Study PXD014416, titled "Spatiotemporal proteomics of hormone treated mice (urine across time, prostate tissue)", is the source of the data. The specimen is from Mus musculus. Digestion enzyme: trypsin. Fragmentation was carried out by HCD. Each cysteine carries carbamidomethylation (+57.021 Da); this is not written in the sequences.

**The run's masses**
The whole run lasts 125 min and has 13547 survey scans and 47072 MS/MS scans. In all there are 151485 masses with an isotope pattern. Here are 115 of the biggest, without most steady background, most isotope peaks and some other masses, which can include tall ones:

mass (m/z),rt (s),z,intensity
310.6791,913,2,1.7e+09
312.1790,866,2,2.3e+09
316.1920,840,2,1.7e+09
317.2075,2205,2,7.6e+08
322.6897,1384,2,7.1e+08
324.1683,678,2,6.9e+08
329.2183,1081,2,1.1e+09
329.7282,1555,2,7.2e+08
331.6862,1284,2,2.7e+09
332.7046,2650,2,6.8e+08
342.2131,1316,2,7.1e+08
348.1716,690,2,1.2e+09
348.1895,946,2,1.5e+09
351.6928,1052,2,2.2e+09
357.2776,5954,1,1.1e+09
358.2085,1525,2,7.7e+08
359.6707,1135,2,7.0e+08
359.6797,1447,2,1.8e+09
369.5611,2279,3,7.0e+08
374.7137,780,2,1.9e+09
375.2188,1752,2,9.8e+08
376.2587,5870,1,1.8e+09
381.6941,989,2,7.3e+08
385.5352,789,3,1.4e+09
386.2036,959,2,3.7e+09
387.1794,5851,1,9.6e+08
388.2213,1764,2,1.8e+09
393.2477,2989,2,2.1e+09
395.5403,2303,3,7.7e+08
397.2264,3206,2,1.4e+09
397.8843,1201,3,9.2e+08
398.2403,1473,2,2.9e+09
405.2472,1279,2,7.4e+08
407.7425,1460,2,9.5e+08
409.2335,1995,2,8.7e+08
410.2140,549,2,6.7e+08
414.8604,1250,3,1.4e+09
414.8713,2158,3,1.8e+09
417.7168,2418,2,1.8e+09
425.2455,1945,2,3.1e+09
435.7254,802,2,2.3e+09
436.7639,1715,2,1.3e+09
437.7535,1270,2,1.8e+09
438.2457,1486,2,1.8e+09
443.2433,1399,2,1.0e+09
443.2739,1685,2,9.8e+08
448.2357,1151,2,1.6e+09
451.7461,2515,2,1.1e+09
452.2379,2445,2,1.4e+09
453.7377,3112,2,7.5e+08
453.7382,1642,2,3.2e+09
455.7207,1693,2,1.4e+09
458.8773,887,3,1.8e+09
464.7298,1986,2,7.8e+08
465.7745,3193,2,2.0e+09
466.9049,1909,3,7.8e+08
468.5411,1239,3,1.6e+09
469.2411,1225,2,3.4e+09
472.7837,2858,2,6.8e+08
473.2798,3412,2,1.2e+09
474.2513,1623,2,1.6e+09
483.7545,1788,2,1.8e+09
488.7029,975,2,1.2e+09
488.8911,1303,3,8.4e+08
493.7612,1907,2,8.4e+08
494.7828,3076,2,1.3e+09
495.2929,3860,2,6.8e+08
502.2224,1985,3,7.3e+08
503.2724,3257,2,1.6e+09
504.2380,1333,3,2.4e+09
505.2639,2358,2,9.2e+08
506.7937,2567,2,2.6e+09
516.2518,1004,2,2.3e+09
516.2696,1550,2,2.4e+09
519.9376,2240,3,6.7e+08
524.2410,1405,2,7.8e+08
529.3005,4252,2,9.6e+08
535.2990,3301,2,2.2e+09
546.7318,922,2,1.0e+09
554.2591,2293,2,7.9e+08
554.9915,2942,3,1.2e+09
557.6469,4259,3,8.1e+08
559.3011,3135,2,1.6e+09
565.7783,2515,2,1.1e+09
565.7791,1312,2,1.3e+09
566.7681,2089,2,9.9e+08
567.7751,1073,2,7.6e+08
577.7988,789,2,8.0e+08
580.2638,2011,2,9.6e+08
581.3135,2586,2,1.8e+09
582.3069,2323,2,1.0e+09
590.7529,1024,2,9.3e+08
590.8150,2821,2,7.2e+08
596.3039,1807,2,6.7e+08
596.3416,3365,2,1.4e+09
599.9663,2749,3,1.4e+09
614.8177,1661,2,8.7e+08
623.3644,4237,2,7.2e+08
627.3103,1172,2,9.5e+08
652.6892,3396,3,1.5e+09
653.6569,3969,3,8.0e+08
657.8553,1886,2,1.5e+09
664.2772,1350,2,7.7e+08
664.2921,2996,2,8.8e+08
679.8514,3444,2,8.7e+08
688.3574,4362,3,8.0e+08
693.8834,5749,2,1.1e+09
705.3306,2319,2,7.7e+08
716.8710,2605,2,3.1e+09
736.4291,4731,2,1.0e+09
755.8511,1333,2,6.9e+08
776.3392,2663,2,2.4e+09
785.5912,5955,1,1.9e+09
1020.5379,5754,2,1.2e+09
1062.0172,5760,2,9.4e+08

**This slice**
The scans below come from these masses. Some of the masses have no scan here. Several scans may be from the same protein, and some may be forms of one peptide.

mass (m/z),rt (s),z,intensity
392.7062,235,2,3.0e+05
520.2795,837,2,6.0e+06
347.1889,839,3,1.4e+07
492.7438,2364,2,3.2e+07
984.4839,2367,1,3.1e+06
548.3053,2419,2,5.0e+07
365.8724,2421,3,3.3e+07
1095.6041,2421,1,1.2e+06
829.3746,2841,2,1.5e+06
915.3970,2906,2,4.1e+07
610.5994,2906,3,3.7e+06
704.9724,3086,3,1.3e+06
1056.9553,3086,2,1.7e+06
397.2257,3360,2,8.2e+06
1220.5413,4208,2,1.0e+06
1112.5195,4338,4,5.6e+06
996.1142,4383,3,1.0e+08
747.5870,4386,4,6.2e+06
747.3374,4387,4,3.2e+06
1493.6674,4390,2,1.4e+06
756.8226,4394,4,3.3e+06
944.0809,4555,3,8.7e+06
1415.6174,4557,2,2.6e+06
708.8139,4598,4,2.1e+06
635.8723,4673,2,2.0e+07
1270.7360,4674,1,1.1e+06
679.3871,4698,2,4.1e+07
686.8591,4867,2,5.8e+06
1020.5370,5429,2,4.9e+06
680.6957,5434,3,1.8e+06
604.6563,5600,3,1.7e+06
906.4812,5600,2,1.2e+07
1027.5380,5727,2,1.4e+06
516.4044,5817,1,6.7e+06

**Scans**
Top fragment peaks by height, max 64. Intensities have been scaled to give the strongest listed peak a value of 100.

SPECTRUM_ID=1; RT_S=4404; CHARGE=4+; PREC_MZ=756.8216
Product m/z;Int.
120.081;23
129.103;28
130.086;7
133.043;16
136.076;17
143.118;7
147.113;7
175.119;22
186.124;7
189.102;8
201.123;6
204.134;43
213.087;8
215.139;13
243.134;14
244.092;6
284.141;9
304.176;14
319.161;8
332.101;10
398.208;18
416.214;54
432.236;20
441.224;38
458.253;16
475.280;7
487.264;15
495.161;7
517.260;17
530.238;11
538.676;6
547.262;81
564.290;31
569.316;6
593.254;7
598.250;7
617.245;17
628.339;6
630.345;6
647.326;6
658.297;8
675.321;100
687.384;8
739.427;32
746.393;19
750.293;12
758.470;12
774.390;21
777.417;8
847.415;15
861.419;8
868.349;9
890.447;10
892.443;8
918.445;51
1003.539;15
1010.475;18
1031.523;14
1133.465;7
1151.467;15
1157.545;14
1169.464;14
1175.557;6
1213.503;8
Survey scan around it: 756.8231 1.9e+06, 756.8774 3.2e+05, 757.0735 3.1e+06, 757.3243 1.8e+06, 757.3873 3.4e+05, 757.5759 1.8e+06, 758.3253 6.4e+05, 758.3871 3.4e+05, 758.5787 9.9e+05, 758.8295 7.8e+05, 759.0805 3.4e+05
Peak identities: {"y1 +K": 147.113, "y2 +G": 204.134, "y3 +D": 319.161, "y4 +P": 416.214, "y5 +T": 517.260, "y6 +L": 630.345, "y7 +F": 777.417, "y8 +D": 892.443, "y11 +PAD[Cation:Ca]": 1213.503, "y14²⁺ +NGD": 750.293, "b2 +RF": 304.176, "b3 +Q": 432.236, "b4 +D": 547.262, "b5 +Q": 675.321, "b6 +V": 774.390, "b7 +S": 861.419, "b8 +G": 918.445, "b9 +L": 1031.523, "y1-H2O": 129.103, "y1-NH3": 130.086, "y2-H2O": 186.124, "y4-H2O": 398.208, "y11-H2O²⁺": 598.250, "b4-NH3": 530.238, "b5-NH3": 658.297, "a5": 647.326, "a6": 746.393, "a8": 890.447, "internal DP": 213.087, "internal LT": 215.139, "internal QD": 244.092, "internal CGN": 332.101, "Imm-F": 120.081, "Imm-C(cam)": 133.043, "Imm-Y": 136.076}
Possible identities:
1) RFQDQVSGLCGNYNGDPADDFLTPDGK plus a calcium ion in place of two protons (+37.947 Da), site not determined [0.90]
Source protein: Mucin-2 (Fcgbpl1, E9PVG8)

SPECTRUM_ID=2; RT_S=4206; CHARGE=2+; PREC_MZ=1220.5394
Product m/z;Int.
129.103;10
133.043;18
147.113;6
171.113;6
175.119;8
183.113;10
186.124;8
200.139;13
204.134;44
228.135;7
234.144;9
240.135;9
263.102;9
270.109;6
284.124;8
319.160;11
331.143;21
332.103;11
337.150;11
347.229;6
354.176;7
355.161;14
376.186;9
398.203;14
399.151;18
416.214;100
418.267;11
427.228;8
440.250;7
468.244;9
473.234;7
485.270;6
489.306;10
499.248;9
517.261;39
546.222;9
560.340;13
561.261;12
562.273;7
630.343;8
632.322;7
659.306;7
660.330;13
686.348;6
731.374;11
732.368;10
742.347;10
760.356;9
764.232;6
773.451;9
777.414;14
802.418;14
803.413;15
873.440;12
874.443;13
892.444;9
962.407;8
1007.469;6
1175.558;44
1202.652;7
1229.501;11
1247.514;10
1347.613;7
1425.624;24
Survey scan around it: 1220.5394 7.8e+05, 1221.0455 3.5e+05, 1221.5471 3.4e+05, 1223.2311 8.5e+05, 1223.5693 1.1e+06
Against scan 1, this peptide measures about 584.19 Da lighter. Shared peaks include scan 1's y1, y2, y3, y4, y5, y6, y7 and y8.
Peak identities: {"y1 +K": 147.113, "y2 +G": 204.134, "y3 +D": 319.160, "y4 +P": 416.214, "y5 +T": 517.261, "y6 +L": 630.343, "y7 +F": 777.414, "y8 +D": 892.444, "y9 +D": 1007.469, "y11 +PA": 1175.558, "y13 +GD": 1347.613, "b2 +QV": 228.135, "b5 +SGL": 485.270, "y1-H2O": 129.103, "y2-H2O": 186.124, "y4-H2O": 398.203, "y5-H2O": 499.248, "b4-H2O": 354.176, "b4-NH3": 355.161, "b5-NH3": 468.244, "b9-NH3": 962.407, "b12-H2O": 1247.514, "a2": 200.139, "internal GL": 171.113, "internal DF": 263.102, "internal GDP": 270.109, "internal DPA": 284.124, "internal GLC": 331.143, "internal CGN": 332.103, "internal DFL": 376.186, "internal DPAD": 399.151, "internal PADDF": 546.222, "internal PADDFL": 659.306, "Imm-C(cam)": 133.043}
Possible identities:
1) QVSGLCGNYNGDPADDFLTPDGK [0.99]
Source protein: Mucin-2 (Fcgbpl1, E9PVG8)

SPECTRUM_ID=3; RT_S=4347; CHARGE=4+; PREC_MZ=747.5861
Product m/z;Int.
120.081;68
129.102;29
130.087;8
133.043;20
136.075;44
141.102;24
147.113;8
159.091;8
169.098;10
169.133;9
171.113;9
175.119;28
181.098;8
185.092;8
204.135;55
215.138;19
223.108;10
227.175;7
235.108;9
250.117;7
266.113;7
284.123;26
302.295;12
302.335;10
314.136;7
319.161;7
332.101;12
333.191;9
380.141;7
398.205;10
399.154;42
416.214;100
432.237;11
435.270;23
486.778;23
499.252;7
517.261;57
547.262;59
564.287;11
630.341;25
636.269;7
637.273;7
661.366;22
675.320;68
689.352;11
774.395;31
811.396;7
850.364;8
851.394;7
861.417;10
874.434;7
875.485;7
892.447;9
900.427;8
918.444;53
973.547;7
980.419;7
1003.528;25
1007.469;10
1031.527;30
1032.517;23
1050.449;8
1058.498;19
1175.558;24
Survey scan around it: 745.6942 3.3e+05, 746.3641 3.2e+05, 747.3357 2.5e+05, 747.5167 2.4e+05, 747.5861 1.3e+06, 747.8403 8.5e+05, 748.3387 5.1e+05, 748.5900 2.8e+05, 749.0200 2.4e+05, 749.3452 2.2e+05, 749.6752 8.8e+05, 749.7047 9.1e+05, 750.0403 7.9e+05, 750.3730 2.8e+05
Peak identities: {"y1 +K": 147.113, "y2 +G": 204.135, "y3 +D": 319.161, "y4 +P": 416.214, "y5 +T": 517.261, "y6 +L": 630.341, "y8 +DF": 892.447, "y9 +D": 1007.469, "y11 +PA": 1175.558, "b3 +RFQ": 432.237, "b4 +D": 547.262, "b5 +Q": 675.320, "b6 +V": 774.395, "b7 +S": 861.417, "b8 +G": 918.444, "b9 +L": 1031.527, "y1-H2O": 129.102, "y1-NH3": 130.087, "y4-H2O": 398.205, "y5-H2O": 499.252, "y8-H2O": 874.434, "b8-H2O": 900.427, "a9": 1003.528, "internal PA-CO": 141.102, "internal PA": 169.098, "internal GL": 171.113, "internal LT": 215.138, "internal DPA": 284.123, "internal TPD": 314.136, "internal CGN": 332.101, "internal DPAD": 399.154, "Imm-F": 120.081, "Imm-C(cam)": 133.043, "Imm-Y": 136.075}
Possible identities:
1) RFQDQVSGLCGNYNGDPADDFLTPDGK at M+1 [0.55]
2) RFQDQVSGLCGNYN[Deamidated]GDPADDFLTPDGK [0.35]
3) RFQDQVSGLCGN[Deamidated]YNGDPADDFLTPDGK [0.05]
Source protein: Mucin-2 (Fcgbpl1, E9PVG8)

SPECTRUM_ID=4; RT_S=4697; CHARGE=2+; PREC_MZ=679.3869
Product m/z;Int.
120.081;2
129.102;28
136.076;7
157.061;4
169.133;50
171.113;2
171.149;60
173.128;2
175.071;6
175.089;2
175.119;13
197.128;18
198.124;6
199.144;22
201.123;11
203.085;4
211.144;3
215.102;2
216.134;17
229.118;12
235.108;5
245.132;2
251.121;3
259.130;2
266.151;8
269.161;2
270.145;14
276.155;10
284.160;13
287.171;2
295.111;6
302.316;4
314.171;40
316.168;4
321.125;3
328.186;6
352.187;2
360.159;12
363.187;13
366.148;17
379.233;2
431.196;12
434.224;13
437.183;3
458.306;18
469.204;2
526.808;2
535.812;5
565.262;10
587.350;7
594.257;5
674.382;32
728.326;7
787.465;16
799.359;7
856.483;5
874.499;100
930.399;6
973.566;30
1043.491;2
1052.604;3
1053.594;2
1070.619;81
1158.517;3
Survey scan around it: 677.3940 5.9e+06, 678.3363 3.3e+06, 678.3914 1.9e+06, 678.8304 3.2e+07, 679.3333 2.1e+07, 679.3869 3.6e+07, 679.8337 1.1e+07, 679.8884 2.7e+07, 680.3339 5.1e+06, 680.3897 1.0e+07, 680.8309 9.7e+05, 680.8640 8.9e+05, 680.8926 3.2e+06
Peak identities: {"y1 +R": 175.119, "y4 +GLL": 458.306, "y5 +E": 587.350, "y6 +S": 674.382, "y7 +L": 787.465, "y8 +S": 874.499, "y9 +V": 973.566, "y10 +P": 1070.619, "y10²⁺": 535.812, "b2 +SS": 175.071, "y8-H2O": 856.483, "y10-H2O": 1052.604, "y10-NH3": 1053.594, "y10-H2O²⁺": 526.808, "b2-H2O": 157.061, "b3-H2O": 270.145, "internal PV-CO": 169.133, "internal GL": 171.113, "internal SL-CO": 173.128, "internal PV": 197.128, "internal SL": 201.123, "internal LP": 211.144, "internal PVS-H2O": 266.151, "internal PVS": 284.160}
Possible identities:
1) SSLPVSLSEGLLR [0.99]
Source protein: Mucin-2 (Fcgbpl1, E9PVG8)

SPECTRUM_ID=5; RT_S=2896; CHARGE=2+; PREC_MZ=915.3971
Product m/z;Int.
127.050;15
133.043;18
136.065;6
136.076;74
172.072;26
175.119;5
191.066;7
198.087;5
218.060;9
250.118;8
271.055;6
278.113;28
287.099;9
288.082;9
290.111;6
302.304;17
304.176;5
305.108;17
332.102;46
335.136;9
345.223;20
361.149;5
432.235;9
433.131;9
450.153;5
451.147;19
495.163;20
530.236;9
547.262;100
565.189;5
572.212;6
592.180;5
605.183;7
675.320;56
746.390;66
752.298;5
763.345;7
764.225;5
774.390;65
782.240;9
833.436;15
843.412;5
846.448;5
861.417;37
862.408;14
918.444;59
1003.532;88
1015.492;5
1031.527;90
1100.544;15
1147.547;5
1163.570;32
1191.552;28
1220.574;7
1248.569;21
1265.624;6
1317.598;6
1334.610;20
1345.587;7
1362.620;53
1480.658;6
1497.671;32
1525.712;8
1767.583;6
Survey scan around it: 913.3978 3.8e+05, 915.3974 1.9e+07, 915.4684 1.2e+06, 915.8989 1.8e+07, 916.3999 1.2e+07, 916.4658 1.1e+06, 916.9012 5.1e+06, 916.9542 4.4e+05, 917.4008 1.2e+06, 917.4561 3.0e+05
Relative to scan 1, the neutral mass is about 1194.48 Da lighter. Shared peaks include scan 1's b2, b3, b4, b5, b6, b7, b8 and b9.
Peak identities: {"y2 +GD": 191.066, "y3 +N": 305.108, "b2 +RF": 304.176, "b3 +Q": 432.235, "b4 +D": 547.262, "b5 +Q": 675.320, "b6 +V": 774.390, "b7 +S": 861.417, "b8 +G": 918.444, "b9 +L": 1031.527, "b10 +C": 1191.552, "b11 +G": 1248.569, "b12 +N": 1362.620, "b13²⁺ +Y": 763.345, "y3-H2O": 287.099, "y3-NH3": 288.082, "y4-NH3": 451.147, "y5-NH3": 565.189, "y7-NH3": 782.240, "b4-NH3": 530.236, "b7-H2O": 843.412, "b12-NH3": 1345.587, "a6": 746.390, "a9": 1003.532, "internal GN": 172.072, "internal CG": 218.060, "internal NY-CO": 250.118, "internal NY": 278.113, "internal CGN": 332.102, "internal GNY": 335.136, "internal CGNY": 495.163, "Imm-C(cam)": 133.043, "Imm-Y": 136.076}
Possible identities:
1) RFQDQVSGLCGNYNGD [0.99]
Source protein: Mucin-2 (Fcgbpl1, E9PVG8)

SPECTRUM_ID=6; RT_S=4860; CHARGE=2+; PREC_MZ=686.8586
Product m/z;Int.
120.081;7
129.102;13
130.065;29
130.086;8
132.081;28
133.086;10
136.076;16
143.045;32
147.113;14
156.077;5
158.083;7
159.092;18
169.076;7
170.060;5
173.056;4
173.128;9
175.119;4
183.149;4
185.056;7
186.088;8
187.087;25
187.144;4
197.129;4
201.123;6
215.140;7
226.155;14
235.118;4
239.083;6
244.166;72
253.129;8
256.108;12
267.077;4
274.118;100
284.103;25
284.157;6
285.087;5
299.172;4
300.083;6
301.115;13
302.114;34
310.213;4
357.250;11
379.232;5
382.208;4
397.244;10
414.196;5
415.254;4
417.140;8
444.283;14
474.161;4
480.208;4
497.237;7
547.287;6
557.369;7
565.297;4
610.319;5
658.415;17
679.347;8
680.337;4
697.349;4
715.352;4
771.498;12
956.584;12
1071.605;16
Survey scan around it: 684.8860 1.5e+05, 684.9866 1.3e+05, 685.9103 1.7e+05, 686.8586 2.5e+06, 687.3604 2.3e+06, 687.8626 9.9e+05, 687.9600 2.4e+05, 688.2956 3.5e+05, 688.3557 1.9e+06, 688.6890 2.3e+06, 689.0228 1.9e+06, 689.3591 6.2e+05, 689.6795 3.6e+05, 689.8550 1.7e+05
Peak identities: {"y1 +K": 147.113, "y2 +P": 244.166, "y3 +L": 357.250, "y4 +S": 444.283, "y5 +L": 557.369, "y6 +T": 658.415, "y7 +L": 771.498, "y9 +GQ": 956.584, "y10 +D": 1071.605, "b2 +DW": 302.114, "b3 +D": 417.140, "b4 +G": 474.161, "y1-H2O": 129.102, "y1-NH3": 130.086, "y2-H2O": 226.155, "b2-H2O": 284.103, "a2": 274.118, "internal DG": 173.056, "internal LS-CO": 173.128, "internal GQ": 186.088, "internal LT-CO": 187.144, "internal LT-H2O": 197.129, "internal LS": 201.123, "internal LT": 215.140, "internal GQL": 299.172, "internal DGQ": 301.115, "internal DGQL": 414.196, "internal LTLS": 415.254, "Imm-W": 159.092}
Possible identities:
1) DWDGQLTLSLPK [0.99]
Source protein: Mucin-2 (Fcgbpl1, E9PVG8)

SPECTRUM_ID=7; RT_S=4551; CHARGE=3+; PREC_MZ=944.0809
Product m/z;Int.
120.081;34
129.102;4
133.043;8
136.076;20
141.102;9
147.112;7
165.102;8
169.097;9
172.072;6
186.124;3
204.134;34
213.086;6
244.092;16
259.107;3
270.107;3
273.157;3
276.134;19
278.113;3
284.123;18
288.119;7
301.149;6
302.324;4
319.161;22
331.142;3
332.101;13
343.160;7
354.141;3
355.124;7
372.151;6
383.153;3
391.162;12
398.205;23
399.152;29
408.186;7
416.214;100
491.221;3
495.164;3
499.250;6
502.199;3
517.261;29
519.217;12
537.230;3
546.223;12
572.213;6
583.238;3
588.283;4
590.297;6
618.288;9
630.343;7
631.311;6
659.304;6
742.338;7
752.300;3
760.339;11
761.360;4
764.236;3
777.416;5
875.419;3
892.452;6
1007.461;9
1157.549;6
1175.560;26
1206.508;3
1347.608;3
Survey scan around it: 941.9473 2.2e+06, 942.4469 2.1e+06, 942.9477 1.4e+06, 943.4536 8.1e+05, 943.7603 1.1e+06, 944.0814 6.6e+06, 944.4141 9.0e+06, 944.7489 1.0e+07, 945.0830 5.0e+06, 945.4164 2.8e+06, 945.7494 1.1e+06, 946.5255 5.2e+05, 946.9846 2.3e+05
Relative to scan 2, this peptide measures about 390.16 Da heavier. The peaks in common include scan 2's y4, y5, y6, y7, y8, y9, y11 and y13. Shifted by that mass: scan 2's b2 to 618.288 (b5 here), b5 to 875.419 (b8 here).
Peak identities: {"y1 +K": 147.112, "y2 +G": 204.134, "y3 +D": 319.161, "y4 +P": 416.214, "y5 +T": 517.261, "y6 +L": 630.343, "y7 +F": 777.416, "y8 +D": 892.452, "y9 +D": 1007.461, "y11 +PA": 1175.560, "y11²⁺": 588.283, "y13 +GD": 1347.608, "b2 +FQ": 276.134, "b3 +D": 391.162, "b4 +Q": 519.217, "b5 +V": 618.288, "b8 +SGL": 875.419, "b11 +CGN": 1206.508, "y1-H2O": 129.102, "y2-H2O": 186.124, "y3-H2O": 301.149, "y4-H2O": 398.205, "y5-H2O": 499.250, "y11-H2O": 1157.549, "b2-NH3": 259.107, "b4-NH3": 502.199, "a4": 491.221, "a5": 590.297, "internal PA-CO": 141.102, "internal PA": 169.097, "internal GN": 172.072, "internal DP": 213.086, "internal QD": 244.092, "internal GDP": 270.107, "internal NY": 278.113, "internal DPA": 284.123, "internal GLC": 331.142, "internal CGN": 332.101, "internal DQV": 343.160, "internal QDQ": 372.151, "internal DPAD": 399.152, "internal CGNY": 495.164, "internal PADDF": 546.223, "internal PADDFL": 659.304, "Imm-F": 120.081, "Imm-C(cam)": 133.043, "Imm-Y": 136.076}
Possible identities:
1) FQDQVSGLCGNYNGDPADDFLTPDGK [0.99]
Source protein: Mucin-2 (Fcgbpl1, E9PVG8)

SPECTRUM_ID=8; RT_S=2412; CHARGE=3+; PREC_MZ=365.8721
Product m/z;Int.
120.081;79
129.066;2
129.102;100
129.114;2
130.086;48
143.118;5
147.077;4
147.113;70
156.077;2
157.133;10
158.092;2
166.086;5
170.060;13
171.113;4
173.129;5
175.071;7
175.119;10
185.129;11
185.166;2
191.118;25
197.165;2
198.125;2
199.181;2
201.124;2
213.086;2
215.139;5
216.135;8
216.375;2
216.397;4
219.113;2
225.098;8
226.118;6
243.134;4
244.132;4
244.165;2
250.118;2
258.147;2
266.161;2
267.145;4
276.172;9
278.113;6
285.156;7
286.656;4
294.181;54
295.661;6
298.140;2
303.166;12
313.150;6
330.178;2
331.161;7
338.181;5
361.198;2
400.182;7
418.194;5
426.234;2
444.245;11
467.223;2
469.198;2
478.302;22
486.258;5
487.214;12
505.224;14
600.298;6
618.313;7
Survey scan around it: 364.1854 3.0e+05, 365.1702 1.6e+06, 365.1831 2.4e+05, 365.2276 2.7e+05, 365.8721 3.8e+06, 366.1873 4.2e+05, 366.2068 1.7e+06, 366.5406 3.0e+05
Peak identities: {"y1 +K": 147.113, "y2 +F": 294.181, "y4 +LA": 478.302, "b2 +SS": 175.071, "b3 +K": 303.166, "b4 +D": 418.194, "b5 +S": 505.224, "b6 +L": 618.313, "y1-H2O": 129.102, "y1-NH3": 130.086, "y2-H2O": 276.172, "b3-H2O": 285.156, "b4-H2O": 400.182, "b5-H2O": 487.214, "b6-H2O": 600.298, "a2": 147.077, "internal LA-CO": 157.133, "internal SL-CO": 173.129, "internal LA": 185.129, "internal AF-CO": 191.118, "internal SK-H2O": 198.125, "internal SL": 201.124, "internal SK": 216.135, "internal AF": 219.113, "internal KD": 244.132, "internal SKD-H2O": 313.150, "internal SKD": 331.161, "internal KDSL": 444.245, "Imm-F": 120.081}
Possible identities:
1) SSKDSLLAFK [0.99]
Source protein: Mucin-2 (Fcgbpl1, E9PVG8)

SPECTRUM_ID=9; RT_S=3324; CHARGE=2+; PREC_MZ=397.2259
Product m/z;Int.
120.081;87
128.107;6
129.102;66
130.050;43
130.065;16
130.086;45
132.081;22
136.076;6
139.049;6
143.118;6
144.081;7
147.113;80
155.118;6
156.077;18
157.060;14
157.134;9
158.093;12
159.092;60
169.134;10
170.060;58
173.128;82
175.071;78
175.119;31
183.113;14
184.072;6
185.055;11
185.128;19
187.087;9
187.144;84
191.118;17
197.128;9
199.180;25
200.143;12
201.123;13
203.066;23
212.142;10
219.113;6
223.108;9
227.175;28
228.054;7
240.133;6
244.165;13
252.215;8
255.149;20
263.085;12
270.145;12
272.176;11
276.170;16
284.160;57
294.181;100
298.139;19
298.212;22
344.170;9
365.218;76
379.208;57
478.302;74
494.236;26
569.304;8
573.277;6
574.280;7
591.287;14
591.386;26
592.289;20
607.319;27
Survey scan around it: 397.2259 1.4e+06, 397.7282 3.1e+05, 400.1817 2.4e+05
Relative to scan 8, this peptide measures about 302.16 Da lighter. Shared peaks include that scan's y1, y2 and y4. Moved by the same mass: scan 8's b5 to 203.066 (b2 here).
Peak identities: {"y1 +K": 147.113, "y2 +F": 294.181, "y3 +A": 365.218, "y4 +L": 478.302, "y5 +L": 591.386, "b2 +DS": 203.066, "y1-H2O": 129.102, "y1-NH3": 130.086, "y2-H2O": 276.170, "b2-H2O": 185.055, "b3-H2O": 298.139, "a2": 175.071, "internal LLA": 298.212, "Imm-F": 120.081}
Possible identities:
1) DSLLAFK [0.99]
Source protein: Mucin-2 (Fcgbpl1, E9PVG8)

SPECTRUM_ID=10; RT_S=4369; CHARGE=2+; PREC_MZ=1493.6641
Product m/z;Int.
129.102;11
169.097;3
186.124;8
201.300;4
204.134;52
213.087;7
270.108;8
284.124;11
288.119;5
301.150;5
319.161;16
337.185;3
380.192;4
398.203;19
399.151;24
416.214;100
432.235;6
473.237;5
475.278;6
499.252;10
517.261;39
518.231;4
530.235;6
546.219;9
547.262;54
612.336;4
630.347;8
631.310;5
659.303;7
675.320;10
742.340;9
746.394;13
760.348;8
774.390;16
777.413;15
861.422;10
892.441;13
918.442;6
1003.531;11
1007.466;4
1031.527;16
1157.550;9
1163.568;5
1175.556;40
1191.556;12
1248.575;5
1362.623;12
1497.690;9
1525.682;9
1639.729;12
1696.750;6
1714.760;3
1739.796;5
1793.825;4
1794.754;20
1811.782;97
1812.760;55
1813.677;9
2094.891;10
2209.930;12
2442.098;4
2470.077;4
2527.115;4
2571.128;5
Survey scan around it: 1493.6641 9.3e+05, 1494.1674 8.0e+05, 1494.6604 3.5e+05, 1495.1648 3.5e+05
Against scan 1, this peptide measures about 37.94 Da lighter. The peaks in common include scan 1's b9, y2, y3, y4, y5, y6, y7 and y8. Moved by the same mass: scan 1's y11 to 1175.556.
Peak identities: {"y2 +GK": 204.134, "y3 +D": 319.161, "y4 +P": 416.214, "y5 +T": 517.261, "y6 +L": 630.347, "y7 +F": 777.413, "y8 +D": 892.441, "y9 +D": 1007.466, "y11 +PA": 1175.556, "b3 +RFQ": 432.235, "b4 +D": 547.262, "b5 +Q": 675.320, "b6 +V": 774.390, "b7 +S": 861.422, "b8 +G": 918.442, "b9 +L": 1031.527, "b10 +C": 1191.556, "b11 +G": 1248.575, "b12 +N": 1362.623, "b13 +Y": 1525.682, "b14 +N": 1639.729, "b15 +G": 1696.750, "b16 +D": 1811.782, "b19 +PAD": 2094.891, "b20 +D": 2209.930, "b22 +FL": 2470.077, "b23 +T": 2571.128, "y1-H2O": 129.102, "y2-H2O": 186.124, "y3-H2O": 301.150, "y4-H2O": 398.203, "y5-H2O": 499.252, "y6-H2O": 612.336, "y11-H2O": 1157.550, "b4-NH3": 530.235, "b16-NH3": 1794.754, "a6": 746.394, "a9": 1003.531, "a10": 1163.568, "a13": 1497.690, "internal PA": 169.097, "internal DP": 213.087, "internal GDP": 270.108, "internal DPA": 284.124, "internal DPAD": 399.151, "internal PADDF": 546.219, "internal PADDFL": 659.303}
Possible identities:
1) RFQDQVSGLCGNYNGDPADDFLTPDGK [0.99]
Source protein: Mucin-2 (Fcgbpl1, E9PVG8)

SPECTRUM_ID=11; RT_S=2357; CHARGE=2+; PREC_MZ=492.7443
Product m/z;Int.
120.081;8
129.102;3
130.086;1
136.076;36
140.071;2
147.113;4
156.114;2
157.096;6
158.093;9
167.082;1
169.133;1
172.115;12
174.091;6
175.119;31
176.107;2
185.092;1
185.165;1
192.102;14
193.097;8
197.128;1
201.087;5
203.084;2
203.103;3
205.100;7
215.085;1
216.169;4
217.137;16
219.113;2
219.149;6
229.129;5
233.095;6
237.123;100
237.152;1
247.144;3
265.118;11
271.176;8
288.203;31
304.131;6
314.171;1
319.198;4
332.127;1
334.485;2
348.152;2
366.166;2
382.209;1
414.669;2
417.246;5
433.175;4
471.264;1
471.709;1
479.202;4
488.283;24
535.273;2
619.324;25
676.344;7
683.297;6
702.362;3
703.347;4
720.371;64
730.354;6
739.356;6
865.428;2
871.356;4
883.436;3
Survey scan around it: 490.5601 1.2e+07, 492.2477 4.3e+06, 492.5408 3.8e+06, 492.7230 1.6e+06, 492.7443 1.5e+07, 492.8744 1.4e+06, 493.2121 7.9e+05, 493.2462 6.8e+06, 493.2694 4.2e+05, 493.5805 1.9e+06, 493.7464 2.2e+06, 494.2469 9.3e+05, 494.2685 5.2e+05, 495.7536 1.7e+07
Peak identities: {"y1 +R": 175.119, "y2 +L": 288.203, "y3 +E": 417.246, "y4 +A": 488.283, "y5 +M": 619.324, "y6 +T": 720.371, "y7 +Y": 883.436, "b2 +TY": 265.118, "b3 +T": 366.166, "y1-NH3": 158.093, "y2-NH3": 271.176, "y6-H2O": 702.362, "y6-NH3": 703.347, "y7-H2O": 865.428, "b3-H2O": 348.152, "a2": 237.123, "internal AE": 201.087, "internal MA": 203.084, "internal TM-CO": 205.100, "internal TM-H2O": 215.085, "internal TM": 233.095, "internal TMA": 304.131, "internal AEL": 314.171, "internal MAE": 332.127, "internal TMAE": 433.175, "Imm-Y": 136.076}
Possible identities:
1) TYTMAELR [0.99]
Source protein: Mucin-2 (Fcgbpl1, E9PVG8)

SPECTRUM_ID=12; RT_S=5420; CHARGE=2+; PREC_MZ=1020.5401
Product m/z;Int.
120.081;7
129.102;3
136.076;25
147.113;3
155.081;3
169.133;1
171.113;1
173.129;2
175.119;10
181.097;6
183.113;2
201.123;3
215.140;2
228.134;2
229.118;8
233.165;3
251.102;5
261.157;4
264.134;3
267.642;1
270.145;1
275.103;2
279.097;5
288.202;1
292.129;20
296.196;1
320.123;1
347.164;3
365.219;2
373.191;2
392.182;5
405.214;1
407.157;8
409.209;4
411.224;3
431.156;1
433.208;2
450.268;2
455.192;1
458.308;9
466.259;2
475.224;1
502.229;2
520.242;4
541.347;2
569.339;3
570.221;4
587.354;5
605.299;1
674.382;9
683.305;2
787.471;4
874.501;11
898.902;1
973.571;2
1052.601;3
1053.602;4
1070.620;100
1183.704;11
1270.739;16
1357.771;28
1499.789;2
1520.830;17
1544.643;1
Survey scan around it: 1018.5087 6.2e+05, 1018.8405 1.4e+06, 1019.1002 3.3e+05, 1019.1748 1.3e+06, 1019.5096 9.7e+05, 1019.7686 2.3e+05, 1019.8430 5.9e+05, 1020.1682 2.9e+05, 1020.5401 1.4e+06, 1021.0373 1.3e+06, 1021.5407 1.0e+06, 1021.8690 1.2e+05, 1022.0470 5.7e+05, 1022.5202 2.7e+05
Relative to scan 4, the neutral mass is about 682.31 Da heavier. The peaks in common include scan 4's y1, y4, y5, y6, y7, y8, y9 and y10.
Peak identities: {"y1 +R": 175.119, "y2 +L": 288.202, "y4 +GL": 458.308, "y5 +E": 587.354, "y6 +S": 674.382, "y7 +L": 787.471, "y8 +S": 874.501, "y9 +V": 973.571, "y10 +P": 1070.620, "y11 +L": 1183.704, "y12 +S": 1270.739, "y13 +S": 1357.771, "y14 +Y": 1520.830, "b2 +ID": 229.118, "b3 +Y": 392.182, "b4 +Q": 520.242, "b5 +Y": 683.305, "y5-H2O": 569.339, "y10-H2O": 1052.601, "y10-NH3": 1053.602, "b4-H2O": 502.229, "a2": 201.123, "internal GL": 171.113, "internal YS": 251.102, "internal YQ-CO": 264.134, "internal DY": 279.097, "internal YQ": 292.129, "internal DYQ": 407.157, "internal YQY": 455.192, "internal DYQY": 570.221, "Imm-Y": 136.076}
Possible identities:
1) IDYQYSSLPVSLSEGLLR [0.99]
Source protein: Mucin-2 (Fcgbpl1, E9PVG8)

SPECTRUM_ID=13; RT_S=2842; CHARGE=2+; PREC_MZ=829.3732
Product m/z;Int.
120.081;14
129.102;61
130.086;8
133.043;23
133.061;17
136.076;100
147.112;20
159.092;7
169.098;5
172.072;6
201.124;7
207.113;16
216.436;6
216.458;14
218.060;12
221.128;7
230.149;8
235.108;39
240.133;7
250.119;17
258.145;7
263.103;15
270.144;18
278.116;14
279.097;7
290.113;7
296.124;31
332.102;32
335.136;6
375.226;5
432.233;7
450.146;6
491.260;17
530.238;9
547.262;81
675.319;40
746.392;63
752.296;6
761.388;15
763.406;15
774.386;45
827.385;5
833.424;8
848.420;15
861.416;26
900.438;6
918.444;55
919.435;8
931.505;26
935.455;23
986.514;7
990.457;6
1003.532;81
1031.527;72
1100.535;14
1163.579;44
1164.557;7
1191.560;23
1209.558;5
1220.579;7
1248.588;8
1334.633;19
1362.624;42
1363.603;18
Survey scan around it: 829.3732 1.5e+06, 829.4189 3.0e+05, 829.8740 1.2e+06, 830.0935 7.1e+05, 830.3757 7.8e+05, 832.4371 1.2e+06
Compared with scan 5, the neutral mass is about 172.05 Da lighter. The peaks in common include scan 5's b5, b6, b7, b8, b9, b10, b11 and b12. Moved by the same mass: that scan's y3 to 133.061 (y1 here).
Peak identities: {"y1 +N": 133.061, "y2 +Y": 296.124, "b3 +RFQ": 432.233, "b4 +D": 547.262, "b5 +Q": 675.319, "b6 +V": 774.386, "b7 +S": 861.416, "b8 +G": 918.444, "b9 +L": 1031.527, "b10 +C": 1191.560, "b11 +G": 1248.588, "b12 +N": 1362.624, "y2-H2O": 278.116, "y2-NH3": 279.097, "b4-NH3": 530.238, "b8-H2O": 900.438, "a6": 746.392, "a7": 833.424, "a9": 1003.532, "a11": 1220.579, "a12": 1334.633, "internal GN": 172.072, "internal CG": 218.060, "internal SGL-H2O": 240.133, "internal SGL": 258.145, "internal CGN": 332.102, "internal GNY": 335.136, "Imm-F": 120.081, "Imm-C(cam)": 133.043, "Imm-Y": 136.076}
Possible identities:
1) RFQDQVSGLCGNYN [0.99]
Source protein: Mucin-2 (Fcgbpl1, E9PVG8)

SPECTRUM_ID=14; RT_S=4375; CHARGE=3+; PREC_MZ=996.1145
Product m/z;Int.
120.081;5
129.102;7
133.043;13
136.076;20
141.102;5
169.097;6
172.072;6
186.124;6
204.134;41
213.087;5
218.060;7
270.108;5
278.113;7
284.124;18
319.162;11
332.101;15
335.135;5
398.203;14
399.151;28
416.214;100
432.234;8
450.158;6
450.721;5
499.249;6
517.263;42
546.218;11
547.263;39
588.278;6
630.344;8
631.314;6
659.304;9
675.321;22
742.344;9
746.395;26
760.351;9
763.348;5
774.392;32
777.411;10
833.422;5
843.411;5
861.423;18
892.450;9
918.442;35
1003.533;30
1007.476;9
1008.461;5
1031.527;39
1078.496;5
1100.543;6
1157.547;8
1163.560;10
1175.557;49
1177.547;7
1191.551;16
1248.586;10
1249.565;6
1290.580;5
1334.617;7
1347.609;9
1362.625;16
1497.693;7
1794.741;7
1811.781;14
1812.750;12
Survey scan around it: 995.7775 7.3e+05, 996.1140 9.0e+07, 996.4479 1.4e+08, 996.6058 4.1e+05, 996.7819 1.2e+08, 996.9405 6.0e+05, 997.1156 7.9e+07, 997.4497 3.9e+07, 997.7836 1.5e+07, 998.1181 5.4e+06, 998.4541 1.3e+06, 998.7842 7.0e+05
Same neutral mass as scan 10, at another charge and at about the same time. The peaks in common include scan 10's y3, y4, y5, y6, y7, y8, y9 and y11.
Peak identities: {"y2 +GK": 204.134, "y3 +D": 319.162, "y4 +P": 416.214, "y5 +T": 517.263, "y6 +L": 630.344, "y7 +F": 777.411, "y8 +D": 892.450, "y9 +D": 1007.476, "y10 +A": 1078.496, "y11 +P": 1175.557, "y11²⁺": 588.278, "y12 +D": 1290.580, "y13 +G": 1347.609, "b3 +RFQ": 432.234, "b4 +D": 547.263, "b5 +Q": 675.321, "b6 +V": 774.392, "b7 +S": 861.423, "b8 +G": 918.442, "b9 +L": 1031.527, "b10 +C": 1191.551, "b11 +G": 1248.586, "b12 +N": 1362.625, "b13²⁺ +Y": 763.348, "b16 +NGD": 1811.781, "y1-H2O": 129.102, "y2-H2O": 186.124, "y4-H2O": 398.203, "y5-H2O": 499.249, "y11-H2O": 1157.547, "b7-H2O": 843.411, "b8-H2O²⁺": 450.721, "b16-NH3": 1794.741, "a6": 746.395, "a7": 833.422, "a9": 1003.533, "a10": 1163.560, "internal PA-CO": 141.102, "internal PA": 169.097, "internal GN": 172.072, "internal DP": 213.087, "internal CG": 218.060, "internal GDP": 270.108, "internal NY": 278.113, "internal DPA": 284.124, "internal CGN": 332.101, "internal GNY": 335.135, "internal DPAD": 399.151, "internal PADDF": 546.218, "internal PADDFL": 659.304, "Imm-F": 120.081, "Imm-C(cam)": 133.043, "Imm-Y": 136.076}
Possible identities:
1) RFQDQVSGLCGNYNGDPADDFLTPDGK [0.99]
Source protein: Mucin-2 (Fcgbpl1, E9PVG8)

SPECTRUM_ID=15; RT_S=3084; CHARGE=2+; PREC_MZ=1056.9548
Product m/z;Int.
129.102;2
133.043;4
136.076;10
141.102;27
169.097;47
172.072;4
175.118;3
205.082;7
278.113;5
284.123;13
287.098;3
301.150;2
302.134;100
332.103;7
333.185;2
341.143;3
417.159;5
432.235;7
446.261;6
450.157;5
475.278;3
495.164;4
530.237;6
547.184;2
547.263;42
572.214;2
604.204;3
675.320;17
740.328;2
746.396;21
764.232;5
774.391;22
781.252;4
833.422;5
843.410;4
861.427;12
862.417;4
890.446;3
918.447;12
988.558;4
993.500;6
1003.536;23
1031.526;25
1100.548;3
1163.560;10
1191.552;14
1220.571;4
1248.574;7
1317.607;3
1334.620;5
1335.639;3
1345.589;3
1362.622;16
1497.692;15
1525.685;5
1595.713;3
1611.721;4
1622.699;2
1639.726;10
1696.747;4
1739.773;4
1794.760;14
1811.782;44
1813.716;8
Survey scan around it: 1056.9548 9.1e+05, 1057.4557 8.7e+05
Against scan 5, the neutral mass is about 283.12 Da heavier. The peaks in common include scan 5's b5, b6, b7, b8, b9, b10, b11 and b12.
Peak identities: {"y2 +AD": 205.082, "y3 +P": 302.134, "y4 +D": 417.159, "b3 +RFQ": 432.235, "b4 +D": 547.263, "b5 +Q": 675.320, "b6 +V": 774.391, "b7 +S": 861.427, "b8 +G": 918.447, "b9 +L": 1031.526, "b10 +C": 1191.552, "b11 +G": 1248.574, "b12 +N": 1362.622, "b13 +Y": 1525.685, "b14 +N": 1639.726, "b15 +G": 1696.747, "b16 +D": 1811.782, "y3-H2O": 284.123, "b4-NH3": 530.237, "b7-H2O": 843.410, "b12-NH3": 1345.589, "b14-NH3": 1622.699, "b16-NH3": 1794.760, "a6": 746.396, "a7": 833.422, "a8": 890.446, "a9": 1003.536, "a10": 1163.560, "a12": 1334.620, "a13": 1497.692, "internal PA-CO": 141.102, "internal PA": 169.097, "internal GN": 172.072, "internal NY": 278.113, "internal NGD": 287.098, "internal CGN": 332.103, "internal GDPA": 341.143, "internal CGNY": 495.164, "Imm-C(cam)": 133.043, "Imm-Y": 136.076}
Possible identities:
1) RFQDQVSGLCGNYNGDPAD [0.99]
Source protein: Mucin-2 (Fcgbpl1, E9PVG8)

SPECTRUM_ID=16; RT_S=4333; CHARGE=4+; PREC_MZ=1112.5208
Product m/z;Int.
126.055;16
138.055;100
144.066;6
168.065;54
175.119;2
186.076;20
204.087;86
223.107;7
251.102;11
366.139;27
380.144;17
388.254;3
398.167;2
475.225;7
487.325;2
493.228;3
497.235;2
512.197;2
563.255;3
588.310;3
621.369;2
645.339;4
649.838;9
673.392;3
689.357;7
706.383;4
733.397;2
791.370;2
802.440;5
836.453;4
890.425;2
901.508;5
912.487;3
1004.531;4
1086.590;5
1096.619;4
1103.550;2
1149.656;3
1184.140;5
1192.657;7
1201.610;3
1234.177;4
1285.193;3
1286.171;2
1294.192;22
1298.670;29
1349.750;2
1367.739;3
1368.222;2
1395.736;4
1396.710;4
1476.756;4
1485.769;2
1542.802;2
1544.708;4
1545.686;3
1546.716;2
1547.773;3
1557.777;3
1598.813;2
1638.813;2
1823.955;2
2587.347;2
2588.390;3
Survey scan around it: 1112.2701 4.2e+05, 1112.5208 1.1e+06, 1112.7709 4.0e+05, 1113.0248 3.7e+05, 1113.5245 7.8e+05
Peak identities: {"y4": 388.254, "y5 +V": 487.325, "y7 +GE": 673.392, "y8 +Y": 836.453, "y11 +SLI": 1149.656, "y13 +TV": 1349.750, "y20²⁺": 1086.590, "b6": 621.369, "ox HexNAc fragment": 138.055, "ox HexNAc fragment": 144.066, "ox HexNAc-2H2O": 168.065, "ox HexNAc-H2O": 186.076, "ox HexNAc": 204.087, "ox HexHexNAc": 366.139, "ox HexHexNAcFuc": 512.197, "Y0²⁺": 1192.657, "Y1²⁺": 1294.192, "Y2²⁺": 1395.736, "Y3²⁺": 1476.756, "Y4²⁺": 1557.777, "Y5²⁺": 1638.813, "Y1": 2587.347}
Possible identities:
1) LVTVHAYNHTVSLIYGEVGLAK plus an N-glycan near 2061 Da; its composition is open, taking the precursor as the M+2 isotope peak [0.90]
Source protein: Mucin-2 (Fcgbpl1, E9PVG8)

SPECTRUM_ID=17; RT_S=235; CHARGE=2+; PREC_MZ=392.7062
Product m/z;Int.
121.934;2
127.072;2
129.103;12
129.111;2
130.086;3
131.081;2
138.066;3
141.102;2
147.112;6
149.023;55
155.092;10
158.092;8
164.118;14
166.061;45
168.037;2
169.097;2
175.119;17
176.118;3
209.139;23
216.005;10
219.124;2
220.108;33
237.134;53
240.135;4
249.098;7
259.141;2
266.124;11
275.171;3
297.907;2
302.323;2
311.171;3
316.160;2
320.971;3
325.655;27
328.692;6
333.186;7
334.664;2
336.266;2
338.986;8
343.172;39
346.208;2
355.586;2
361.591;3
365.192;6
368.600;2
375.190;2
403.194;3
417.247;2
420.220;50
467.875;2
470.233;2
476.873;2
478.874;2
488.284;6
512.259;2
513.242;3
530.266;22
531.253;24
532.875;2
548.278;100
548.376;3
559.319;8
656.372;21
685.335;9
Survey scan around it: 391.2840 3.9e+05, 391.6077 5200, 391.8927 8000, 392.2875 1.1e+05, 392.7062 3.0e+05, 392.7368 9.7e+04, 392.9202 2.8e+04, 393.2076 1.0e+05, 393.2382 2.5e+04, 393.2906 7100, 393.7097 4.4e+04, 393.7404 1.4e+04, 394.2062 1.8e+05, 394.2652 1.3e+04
Peak identities: {"y1 +R": 175.119, "y3 +GT": 333.186, "y4 +S": 420.220, "y5 +Q": 548.278, "y6 +H": 685.335, "y6²⁺": 343.172, "b2 +VH": 237.134, "b3 +Q": 365.192, "y1-NH3": 158.092, "y2-NH3": 259.141, "y3-NH3": 316.160, "y4-NH3": 403.194, "y5-H2O": 530.266, "y5-NH3": 531.253, "b2-H2O": 219.124, "a2": 209.139, "internal HQ": 266.124}
Possible identities:
1) VHQSGTR [0.99]
Source protein: Mucin-2 (Fcgbpl1, E9PVG8)

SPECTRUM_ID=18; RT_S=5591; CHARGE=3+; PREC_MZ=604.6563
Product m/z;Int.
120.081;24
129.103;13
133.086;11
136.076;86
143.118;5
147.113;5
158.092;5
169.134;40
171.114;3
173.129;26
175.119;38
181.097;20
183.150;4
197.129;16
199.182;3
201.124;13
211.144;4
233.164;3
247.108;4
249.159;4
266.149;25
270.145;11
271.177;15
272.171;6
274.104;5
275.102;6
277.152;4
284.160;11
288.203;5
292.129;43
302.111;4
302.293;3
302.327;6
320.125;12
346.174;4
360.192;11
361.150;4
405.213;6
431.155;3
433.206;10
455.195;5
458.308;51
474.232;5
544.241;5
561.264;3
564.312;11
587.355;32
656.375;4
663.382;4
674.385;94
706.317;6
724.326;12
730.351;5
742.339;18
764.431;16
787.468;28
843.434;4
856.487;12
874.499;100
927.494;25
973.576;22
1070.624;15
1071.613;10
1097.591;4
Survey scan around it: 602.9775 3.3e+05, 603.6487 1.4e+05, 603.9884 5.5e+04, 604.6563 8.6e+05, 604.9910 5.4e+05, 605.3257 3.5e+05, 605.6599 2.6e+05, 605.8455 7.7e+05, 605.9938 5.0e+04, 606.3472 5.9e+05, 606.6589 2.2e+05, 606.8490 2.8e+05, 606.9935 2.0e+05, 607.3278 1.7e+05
Against scan 12, this peptide measures about 228.12 Da lighter. Recurring here: that scan's y2, y4, y5, y6, y7, y8, y9 and y10. Shifted by that mass: that scan's b4 to 292.129 (b2 here), b5 to 455.195 (b3 here).
Peak identities: {"y1 +R": 175.119, "y2 +L": 288.203, "y4 +GL": 458.308, "y5 +E": 587.355, "y6 +S": 674.385, "y7 +L": 787.468, "y8 +S": 874.499, "y9 +V": 973.576, "y10 +P": 1070.624, "b2 +YQ": 292.129, "b3 +Y": 455.195, "b6 +SSL": 742.339, "y1-NH3": 158.092, "y2-NH3": 271.177, "y6-H2O": 656.375, "y8-H2O": 856.487, "b2-NH3": 275.102, "b6-H2O": 724.326, "internal GL-CO": 143.118, "internal PV-CO": 169.134, "internal GL": 171.114, "internal SL-CO": 173.129, "internal LP-CO": 183.150, "internal PV": 197.129, "internal SL": 201.124, "internal LP": 211.144, "internal PVS-H2O": 266.149, "internal SEG": 274.104, "internal PVS": 284.160, "Imm-Y": 136.076}
Possible identities:
1) YQYSSLPVSLSEGLLR [0.99]
Source protein: Mucin-2 (Fcgbpl1, E9PVG8)

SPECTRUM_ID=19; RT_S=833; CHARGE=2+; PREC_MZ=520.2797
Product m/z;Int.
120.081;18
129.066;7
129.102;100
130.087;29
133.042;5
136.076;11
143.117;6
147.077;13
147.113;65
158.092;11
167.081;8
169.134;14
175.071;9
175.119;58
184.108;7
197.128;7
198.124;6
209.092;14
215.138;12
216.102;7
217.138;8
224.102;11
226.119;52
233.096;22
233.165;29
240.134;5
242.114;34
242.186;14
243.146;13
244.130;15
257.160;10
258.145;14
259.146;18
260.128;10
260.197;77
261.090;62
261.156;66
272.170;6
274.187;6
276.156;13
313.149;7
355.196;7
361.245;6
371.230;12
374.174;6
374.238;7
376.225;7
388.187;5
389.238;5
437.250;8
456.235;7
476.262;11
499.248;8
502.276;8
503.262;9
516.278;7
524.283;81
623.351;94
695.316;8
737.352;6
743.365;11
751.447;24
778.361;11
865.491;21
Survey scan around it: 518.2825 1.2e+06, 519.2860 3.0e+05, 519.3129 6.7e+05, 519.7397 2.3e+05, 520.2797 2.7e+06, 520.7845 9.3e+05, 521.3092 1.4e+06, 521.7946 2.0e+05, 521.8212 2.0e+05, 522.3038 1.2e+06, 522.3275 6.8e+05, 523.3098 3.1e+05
Peak identities: {"y1 +R": 175.119, "y2 +V": 274.187, "y3 +Y": 437.250, "y4 +S": 524.283, "y5 +V": 623.351, "y6 +K": 751.447, "y6²⁺": 376.225, "y7 +N": 865.491, "b2 +SS": 175.071, "b5 +NKV": 516.278, "y1-NH3": 158.092, "y2-NH3": 257.160, "b5-NH3": 499.248, "a2": 147.077, "Imm-Y": 136.076}
Possible identities:
1) SSNKVSYVR [0.99]
Source protein: Mucin-2 (Fcgbpl1, E9PVG8)

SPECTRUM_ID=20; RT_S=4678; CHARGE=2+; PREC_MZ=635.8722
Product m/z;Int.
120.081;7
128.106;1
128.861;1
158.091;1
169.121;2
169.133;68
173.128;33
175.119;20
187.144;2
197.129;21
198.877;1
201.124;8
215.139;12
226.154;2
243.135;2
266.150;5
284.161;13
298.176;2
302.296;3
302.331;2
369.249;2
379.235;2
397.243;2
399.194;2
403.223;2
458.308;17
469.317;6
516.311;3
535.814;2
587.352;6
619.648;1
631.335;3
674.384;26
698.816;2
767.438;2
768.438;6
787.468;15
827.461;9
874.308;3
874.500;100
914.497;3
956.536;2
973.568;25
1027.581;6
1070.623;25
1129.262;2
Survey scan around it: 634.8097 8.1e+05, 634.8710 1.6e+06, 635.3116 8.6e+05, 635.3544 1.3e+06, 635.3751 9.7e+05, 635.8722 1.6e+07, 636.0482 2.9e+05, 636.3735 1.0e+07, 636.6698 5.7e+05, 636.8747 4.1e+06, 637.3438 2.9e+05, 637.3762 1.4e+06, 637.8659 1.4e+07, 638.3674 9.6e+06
Relative to scan 4, this peptide measures about 87.03 Da lighter. The peaks in common include scan 4's y4, y5, y6, y7, y8, y9, y10 and y10²⁺.
Peak identities: {"y1 +R": 175.119, "y4 +GLL": 458.308, "y5 +E": 587.352, "y6 +S": 674.384, "y7 +L": 787.468, "y8 +S": 874.500, "y9 +V": 973.568, "y10 +P": 1070.623, "y10²⁺": 535.814, "b2 +SL": 201.124, "b3 +P": 298.176, "b4 +V": 397.243, "y1-NH3": 158.091, "y9-NH3": 956.536, "b4-H2O": 379.235, "a2": 173.128, "a4": 369.249, "internal PV-CO": 169.133, "internal PV": 197.129, "internal PVS-H2O": 266.150, "internal PVS": 284.161}
Possible identities:
1) SLPVSLSEGLLR [0.99]
Source protein: Mucin-2 (Fcgbpl1, E9PVG8)

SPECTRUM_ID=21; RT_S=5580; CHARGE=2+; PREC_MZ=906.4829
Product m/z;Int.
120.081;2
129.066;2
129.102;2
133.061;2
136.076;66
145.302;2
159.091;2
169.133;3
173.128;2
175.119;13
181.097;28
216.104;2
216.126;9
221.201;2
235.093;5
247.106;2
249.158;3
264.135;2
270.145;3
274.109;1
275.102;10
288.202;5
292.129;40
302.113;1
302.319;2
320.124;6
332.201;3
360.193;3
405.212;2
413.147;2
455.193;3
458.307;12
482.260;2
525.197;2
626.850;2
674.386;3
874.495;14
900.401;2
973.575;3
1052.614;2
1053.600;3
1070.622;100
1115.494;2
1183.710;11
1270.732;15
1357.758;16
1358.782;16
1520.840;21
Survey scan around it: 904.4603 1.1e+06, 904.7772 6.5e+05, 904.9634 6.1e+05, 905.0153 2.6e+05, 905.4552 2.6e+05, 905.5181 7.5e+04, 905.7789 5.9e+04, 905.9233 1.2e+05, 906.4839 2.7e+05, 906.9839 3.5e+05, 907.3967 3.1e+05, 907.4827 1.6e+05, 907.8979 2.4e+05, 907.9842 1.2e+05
Same neutral mass as scan 18, in a different charge state and at about the same time. Shared peaks include that scan's b3, y1, y2, y4, y6, y8, y9 and y10.
Peak identities: {"y1 +R": 175.119, "y2 +L": 288.202, "y4 +GL": 458.307, "y6 +SE": 674.386, "y8 +SL": 874.495, "y9 +V": 973.575, "y10 +P": 1070.622, "y11 +L": 1183.710, "y12 +S": 1270.732, "y13 +S": 1357.758, "y14 +Y": 1520.840, "b2 +YQ": 292.129, "b3 +Y": 455.193, "y10-H2O": 1052.614, "y10-NH3": 1053.600, "b2-NH3": 275.102, "b4-NH3": 525.197, "a2": 264.135, "Imm-Y": 136.076}
Possible identities:
1) YQYSSLPVSLSEGLLR [0.99]
Source protein: Mucin-2 (Fcgbpl1, E9PVG8)

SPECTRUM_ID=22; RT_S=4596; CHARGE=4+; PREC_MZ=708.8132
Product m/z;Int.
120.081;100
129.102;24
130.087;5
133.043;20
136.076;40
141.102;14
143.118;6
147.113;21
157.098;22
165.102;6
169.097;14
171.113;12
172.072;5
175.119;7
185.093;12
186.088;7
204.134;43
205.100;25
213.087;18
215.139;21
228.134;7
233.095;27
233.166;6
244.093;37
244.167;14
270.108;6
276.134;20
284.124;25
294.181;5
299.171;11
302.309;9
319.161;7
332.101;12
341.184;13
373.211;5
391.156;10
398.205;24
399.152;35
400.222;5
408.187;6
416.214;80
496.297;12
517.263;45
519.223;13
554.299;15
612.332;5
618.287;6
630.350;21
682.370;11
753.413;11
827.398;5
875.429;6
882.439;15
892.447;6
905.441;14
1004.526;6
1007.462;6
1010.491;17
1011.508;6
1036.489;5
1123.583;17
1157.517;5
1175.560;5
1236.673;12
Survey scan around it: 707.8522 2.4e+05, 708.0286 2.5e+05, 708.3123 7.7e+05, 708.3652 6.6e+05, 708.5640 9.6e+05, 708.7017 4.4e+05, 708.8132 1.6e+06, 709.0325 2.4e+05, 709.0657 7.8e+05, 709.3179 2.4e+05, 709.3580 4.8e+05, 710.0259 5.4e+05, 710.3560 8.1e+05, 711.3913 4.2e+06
Peak identities: {"y1 +K": 147.113, "y2 +G": 204.134, "y3 +D": 319.161, "y4 +P": 416.214, "y5 +T": 517.263, "y6 +L": 630.350, "y8 +DF": 892.447, "y9 +D": 1007.462, "y11 +PA": 1175.560, "b2 +FQ": 276.134, "b4 +DQ": 519.223, "b5 +V": 618.287, "b8 +SGL": 875.429, "y1-H2O": 129.102, "y1-NH3": 130.087, "y4-H2O": 398.205, "y6-H2O": 612.332, "internal PA-CO": 141.102, "internal GL-CO": 143.118, "internal PA": 169.097, "internal GL": 171.113, "internal GN": 172.072, "internal DP-CO": 185.093, "internal DP": 213.087, "internal LT": 215.139, "internal QV": 228.134, "internal QD": 244.093, "internal GDP": 270.108, "internal DPA": 284.124, "internal CGN": 332.101, "internal DPAD": 399.152, "Imm-F": 120.081, "Imm-C(cam)": 133.043, "Imm-Y": 136.076}
Possible identities:
1) FQDQVSGLCGNYNGDPADDFLTPDGK at M+2 [0.90]
2) FQDQVSGLCGNYN[Deamidated]GDPADDFLTPDGK at M+1 [0.10]
Source protein: Mucin-2 (Fcgbpl1, E9PVG8)

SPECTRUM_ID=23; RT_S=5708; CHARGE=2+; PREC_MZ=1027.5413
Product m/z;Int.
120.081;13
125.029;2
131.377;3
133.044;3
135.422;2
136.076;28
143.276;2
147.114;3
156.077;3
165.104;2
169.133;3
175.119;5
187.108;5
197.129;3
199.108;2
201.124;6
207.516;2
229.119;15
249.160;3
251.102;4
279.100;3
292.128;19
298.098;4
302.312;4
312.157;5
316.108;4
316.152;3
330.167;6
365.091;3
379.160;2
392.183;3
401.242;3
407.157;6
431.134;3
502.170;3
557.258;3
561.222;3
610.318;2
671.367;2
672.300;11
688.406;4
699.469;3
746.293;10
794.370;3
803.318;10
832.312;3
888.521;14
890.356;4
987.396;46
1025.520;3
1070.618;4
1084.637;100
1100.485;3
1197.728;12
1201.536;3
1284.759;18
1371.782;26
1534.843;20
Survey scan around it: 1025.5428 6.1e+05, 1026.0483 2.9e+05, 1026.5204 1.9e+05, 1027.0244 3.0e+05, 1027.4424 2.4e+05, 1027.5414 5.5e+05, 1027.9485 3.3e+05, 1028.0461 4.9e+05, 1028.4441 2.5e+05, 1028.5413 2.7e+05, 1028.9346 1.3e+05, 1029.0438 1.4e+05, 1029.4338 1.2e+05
Compared with scan 12, the neutral mass is about 14.00 Da heavier. The peaks in common include scan 12's b2, b3 and y1. Shifted by that mass: that scan's y8 to 888.521, y10 to 1084.637, y11 to 1197.728, y12 to 1284.759, y13 to 1371.782.
Peak identities: {"y1 +R": 175.119, "y6": 688.406, "y8 +SL": 888.521, "y10 +PV": 1084.637, "y11 +L": 1197.728, "y12 +S": 1284.759, "y13 +S": 1371.782, "y14 +Y": 1534.843, "b2 +ID": 229.119, "b3 +Y": 392.183, "y6-NH3": 671.367, "a2": 201.124, "internal PV-CO": 169.133, "internal VS": 187.108, "internal PV": 197.129, "internal YS": 251.102, "internal DY": 279.100, "internal YQ": 292.128, "internal QYS": 379.160, "internal DYQ": 407.157, "Imm-Y": 136.076}
Possible identities:
1) IDYQYSSLPVSLSE[Methyl]GLLR [0.85]
2) something unlisted [0.15]
Source protein: Mucin-2 (Fcgbpl1, E9PVG8)

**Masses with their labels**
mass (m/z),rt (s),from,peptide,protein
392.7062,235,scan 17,VHQSGTR,Fcgbpl1
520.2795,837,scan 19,SSNKVSYVR,Fcgbpl1
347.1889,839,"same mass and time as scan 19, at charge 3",SSNKVSYVR,Fcgbpl1
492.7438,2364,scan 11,TYTMAELR,Fcgbpl1
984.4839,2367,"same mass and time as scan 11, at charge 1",TYTMAELR,Fcgbpl1
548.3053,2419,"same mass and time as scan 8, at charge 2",SSKDSLLAFK,Fcgbpl1
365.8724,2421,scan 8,SSKDSLLAFK,Fcgbpl1
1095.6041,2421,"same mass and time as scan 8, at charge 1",SSKDSLLAFK,Fcgbpl1
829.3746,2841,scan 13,RFQDQVSGLCGNYN,Fcgbpl1
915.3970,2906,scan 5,RFQDQVSGLCGNYNGD,Fcgbpl1
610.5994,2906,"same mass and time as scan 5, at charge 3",RFQDQVSGLCGNYNGD,Fcgbpl1
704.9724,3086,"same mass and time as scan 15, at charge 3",RFQDQVSGLCGNYNGDPAD,Fcgbpl1
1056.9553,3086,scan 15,RFQDQVSGLCGNYNGDPAD,Fcgbpl1
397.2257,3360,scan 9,DSLLAFK,Fcgbpl1
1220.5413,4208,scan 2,QVSGLCGNYNGDPADDFLTPDGK,Fcgbpl1
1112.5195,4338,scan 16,"LVTVHAYNHTVSLIYGEVGLAK with an N-glycan of about 2061 Da, composition not settled, taking the precursor as the M+2 isotope peak",Fcgbpl1
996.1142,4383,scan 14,RFQDQVSGLCGNYNGDPADDFLTPDGK,Fcgbpl1
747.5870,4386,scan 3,RFQDQVSGLCGNYNGDPADDFLTPDGK at M+1 (uncertain),Fcgbpl1
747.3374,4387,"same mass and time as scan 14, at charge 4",RFQDQVSGLCGNYNGDPADDFLTPDGK,Fcgbpl1
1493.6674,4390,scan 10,RFQDQVSGLCGNYNGDPADDFLTPDGK,Fcgbpl1
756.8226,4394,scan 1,"RFQDQVSGLCGNYNGDPADDFLTPDGK plus a calcium ion in place of two protons (+37.947 Da), site not determined",Fcgbpl1
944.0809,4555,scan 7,FQDQVSGLCGNYNGDPADDFLTPDGK,Fcgbpl1
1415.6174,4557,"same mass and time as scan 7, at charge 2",FQDQVSGLCGNYNGDPADDFLTPDGK,Fcgbpl1
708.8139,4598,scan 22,FQDQVSGLCGNYNGDPADDFLTPDGK at M+2,Fcgbpl1
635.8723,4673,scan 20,SLPVSLSEGLLR,Fcgbpl1
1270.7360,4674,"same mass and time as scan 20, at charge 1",SLPVSLSEGLLR,Fcgbpl1
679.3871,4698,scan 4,SSLPVSLSEGLLR,Fcgbpl1
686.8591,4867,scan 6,DWDGQLTLSLPK,Fcgbpl1
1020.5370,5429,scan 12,IDYQYSSLPVSLSEGLLR,Fcgbpl1
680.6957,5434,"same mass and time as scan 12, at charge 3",IDYQYSSLPVSLSEGLLR,Fcgbpl1
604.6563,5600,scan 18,YQYSSLPVSLSEGLLR,Fcgbpl1
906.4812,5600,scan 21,YQYSSLPVSLSEGLLR,Fcgbpl1
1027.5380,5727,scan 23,IDYQYSSLPVSLSE[Methyl]GLLR,Fcgbpl1
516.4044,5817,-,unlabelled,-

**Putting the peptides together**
- Scans 1, 2, 3, 4, 5, 6, 7, 8, 9, 10, 11, 12, 13, 14, 15, 16, 17, 18, 19, 20, 21, 22 and 23: 17 peptides of Mucin-2 (Fcgbpl1, E9PVG8). These scans cover residues 79-96, 105-160 and 174-212 of its 2581 residues.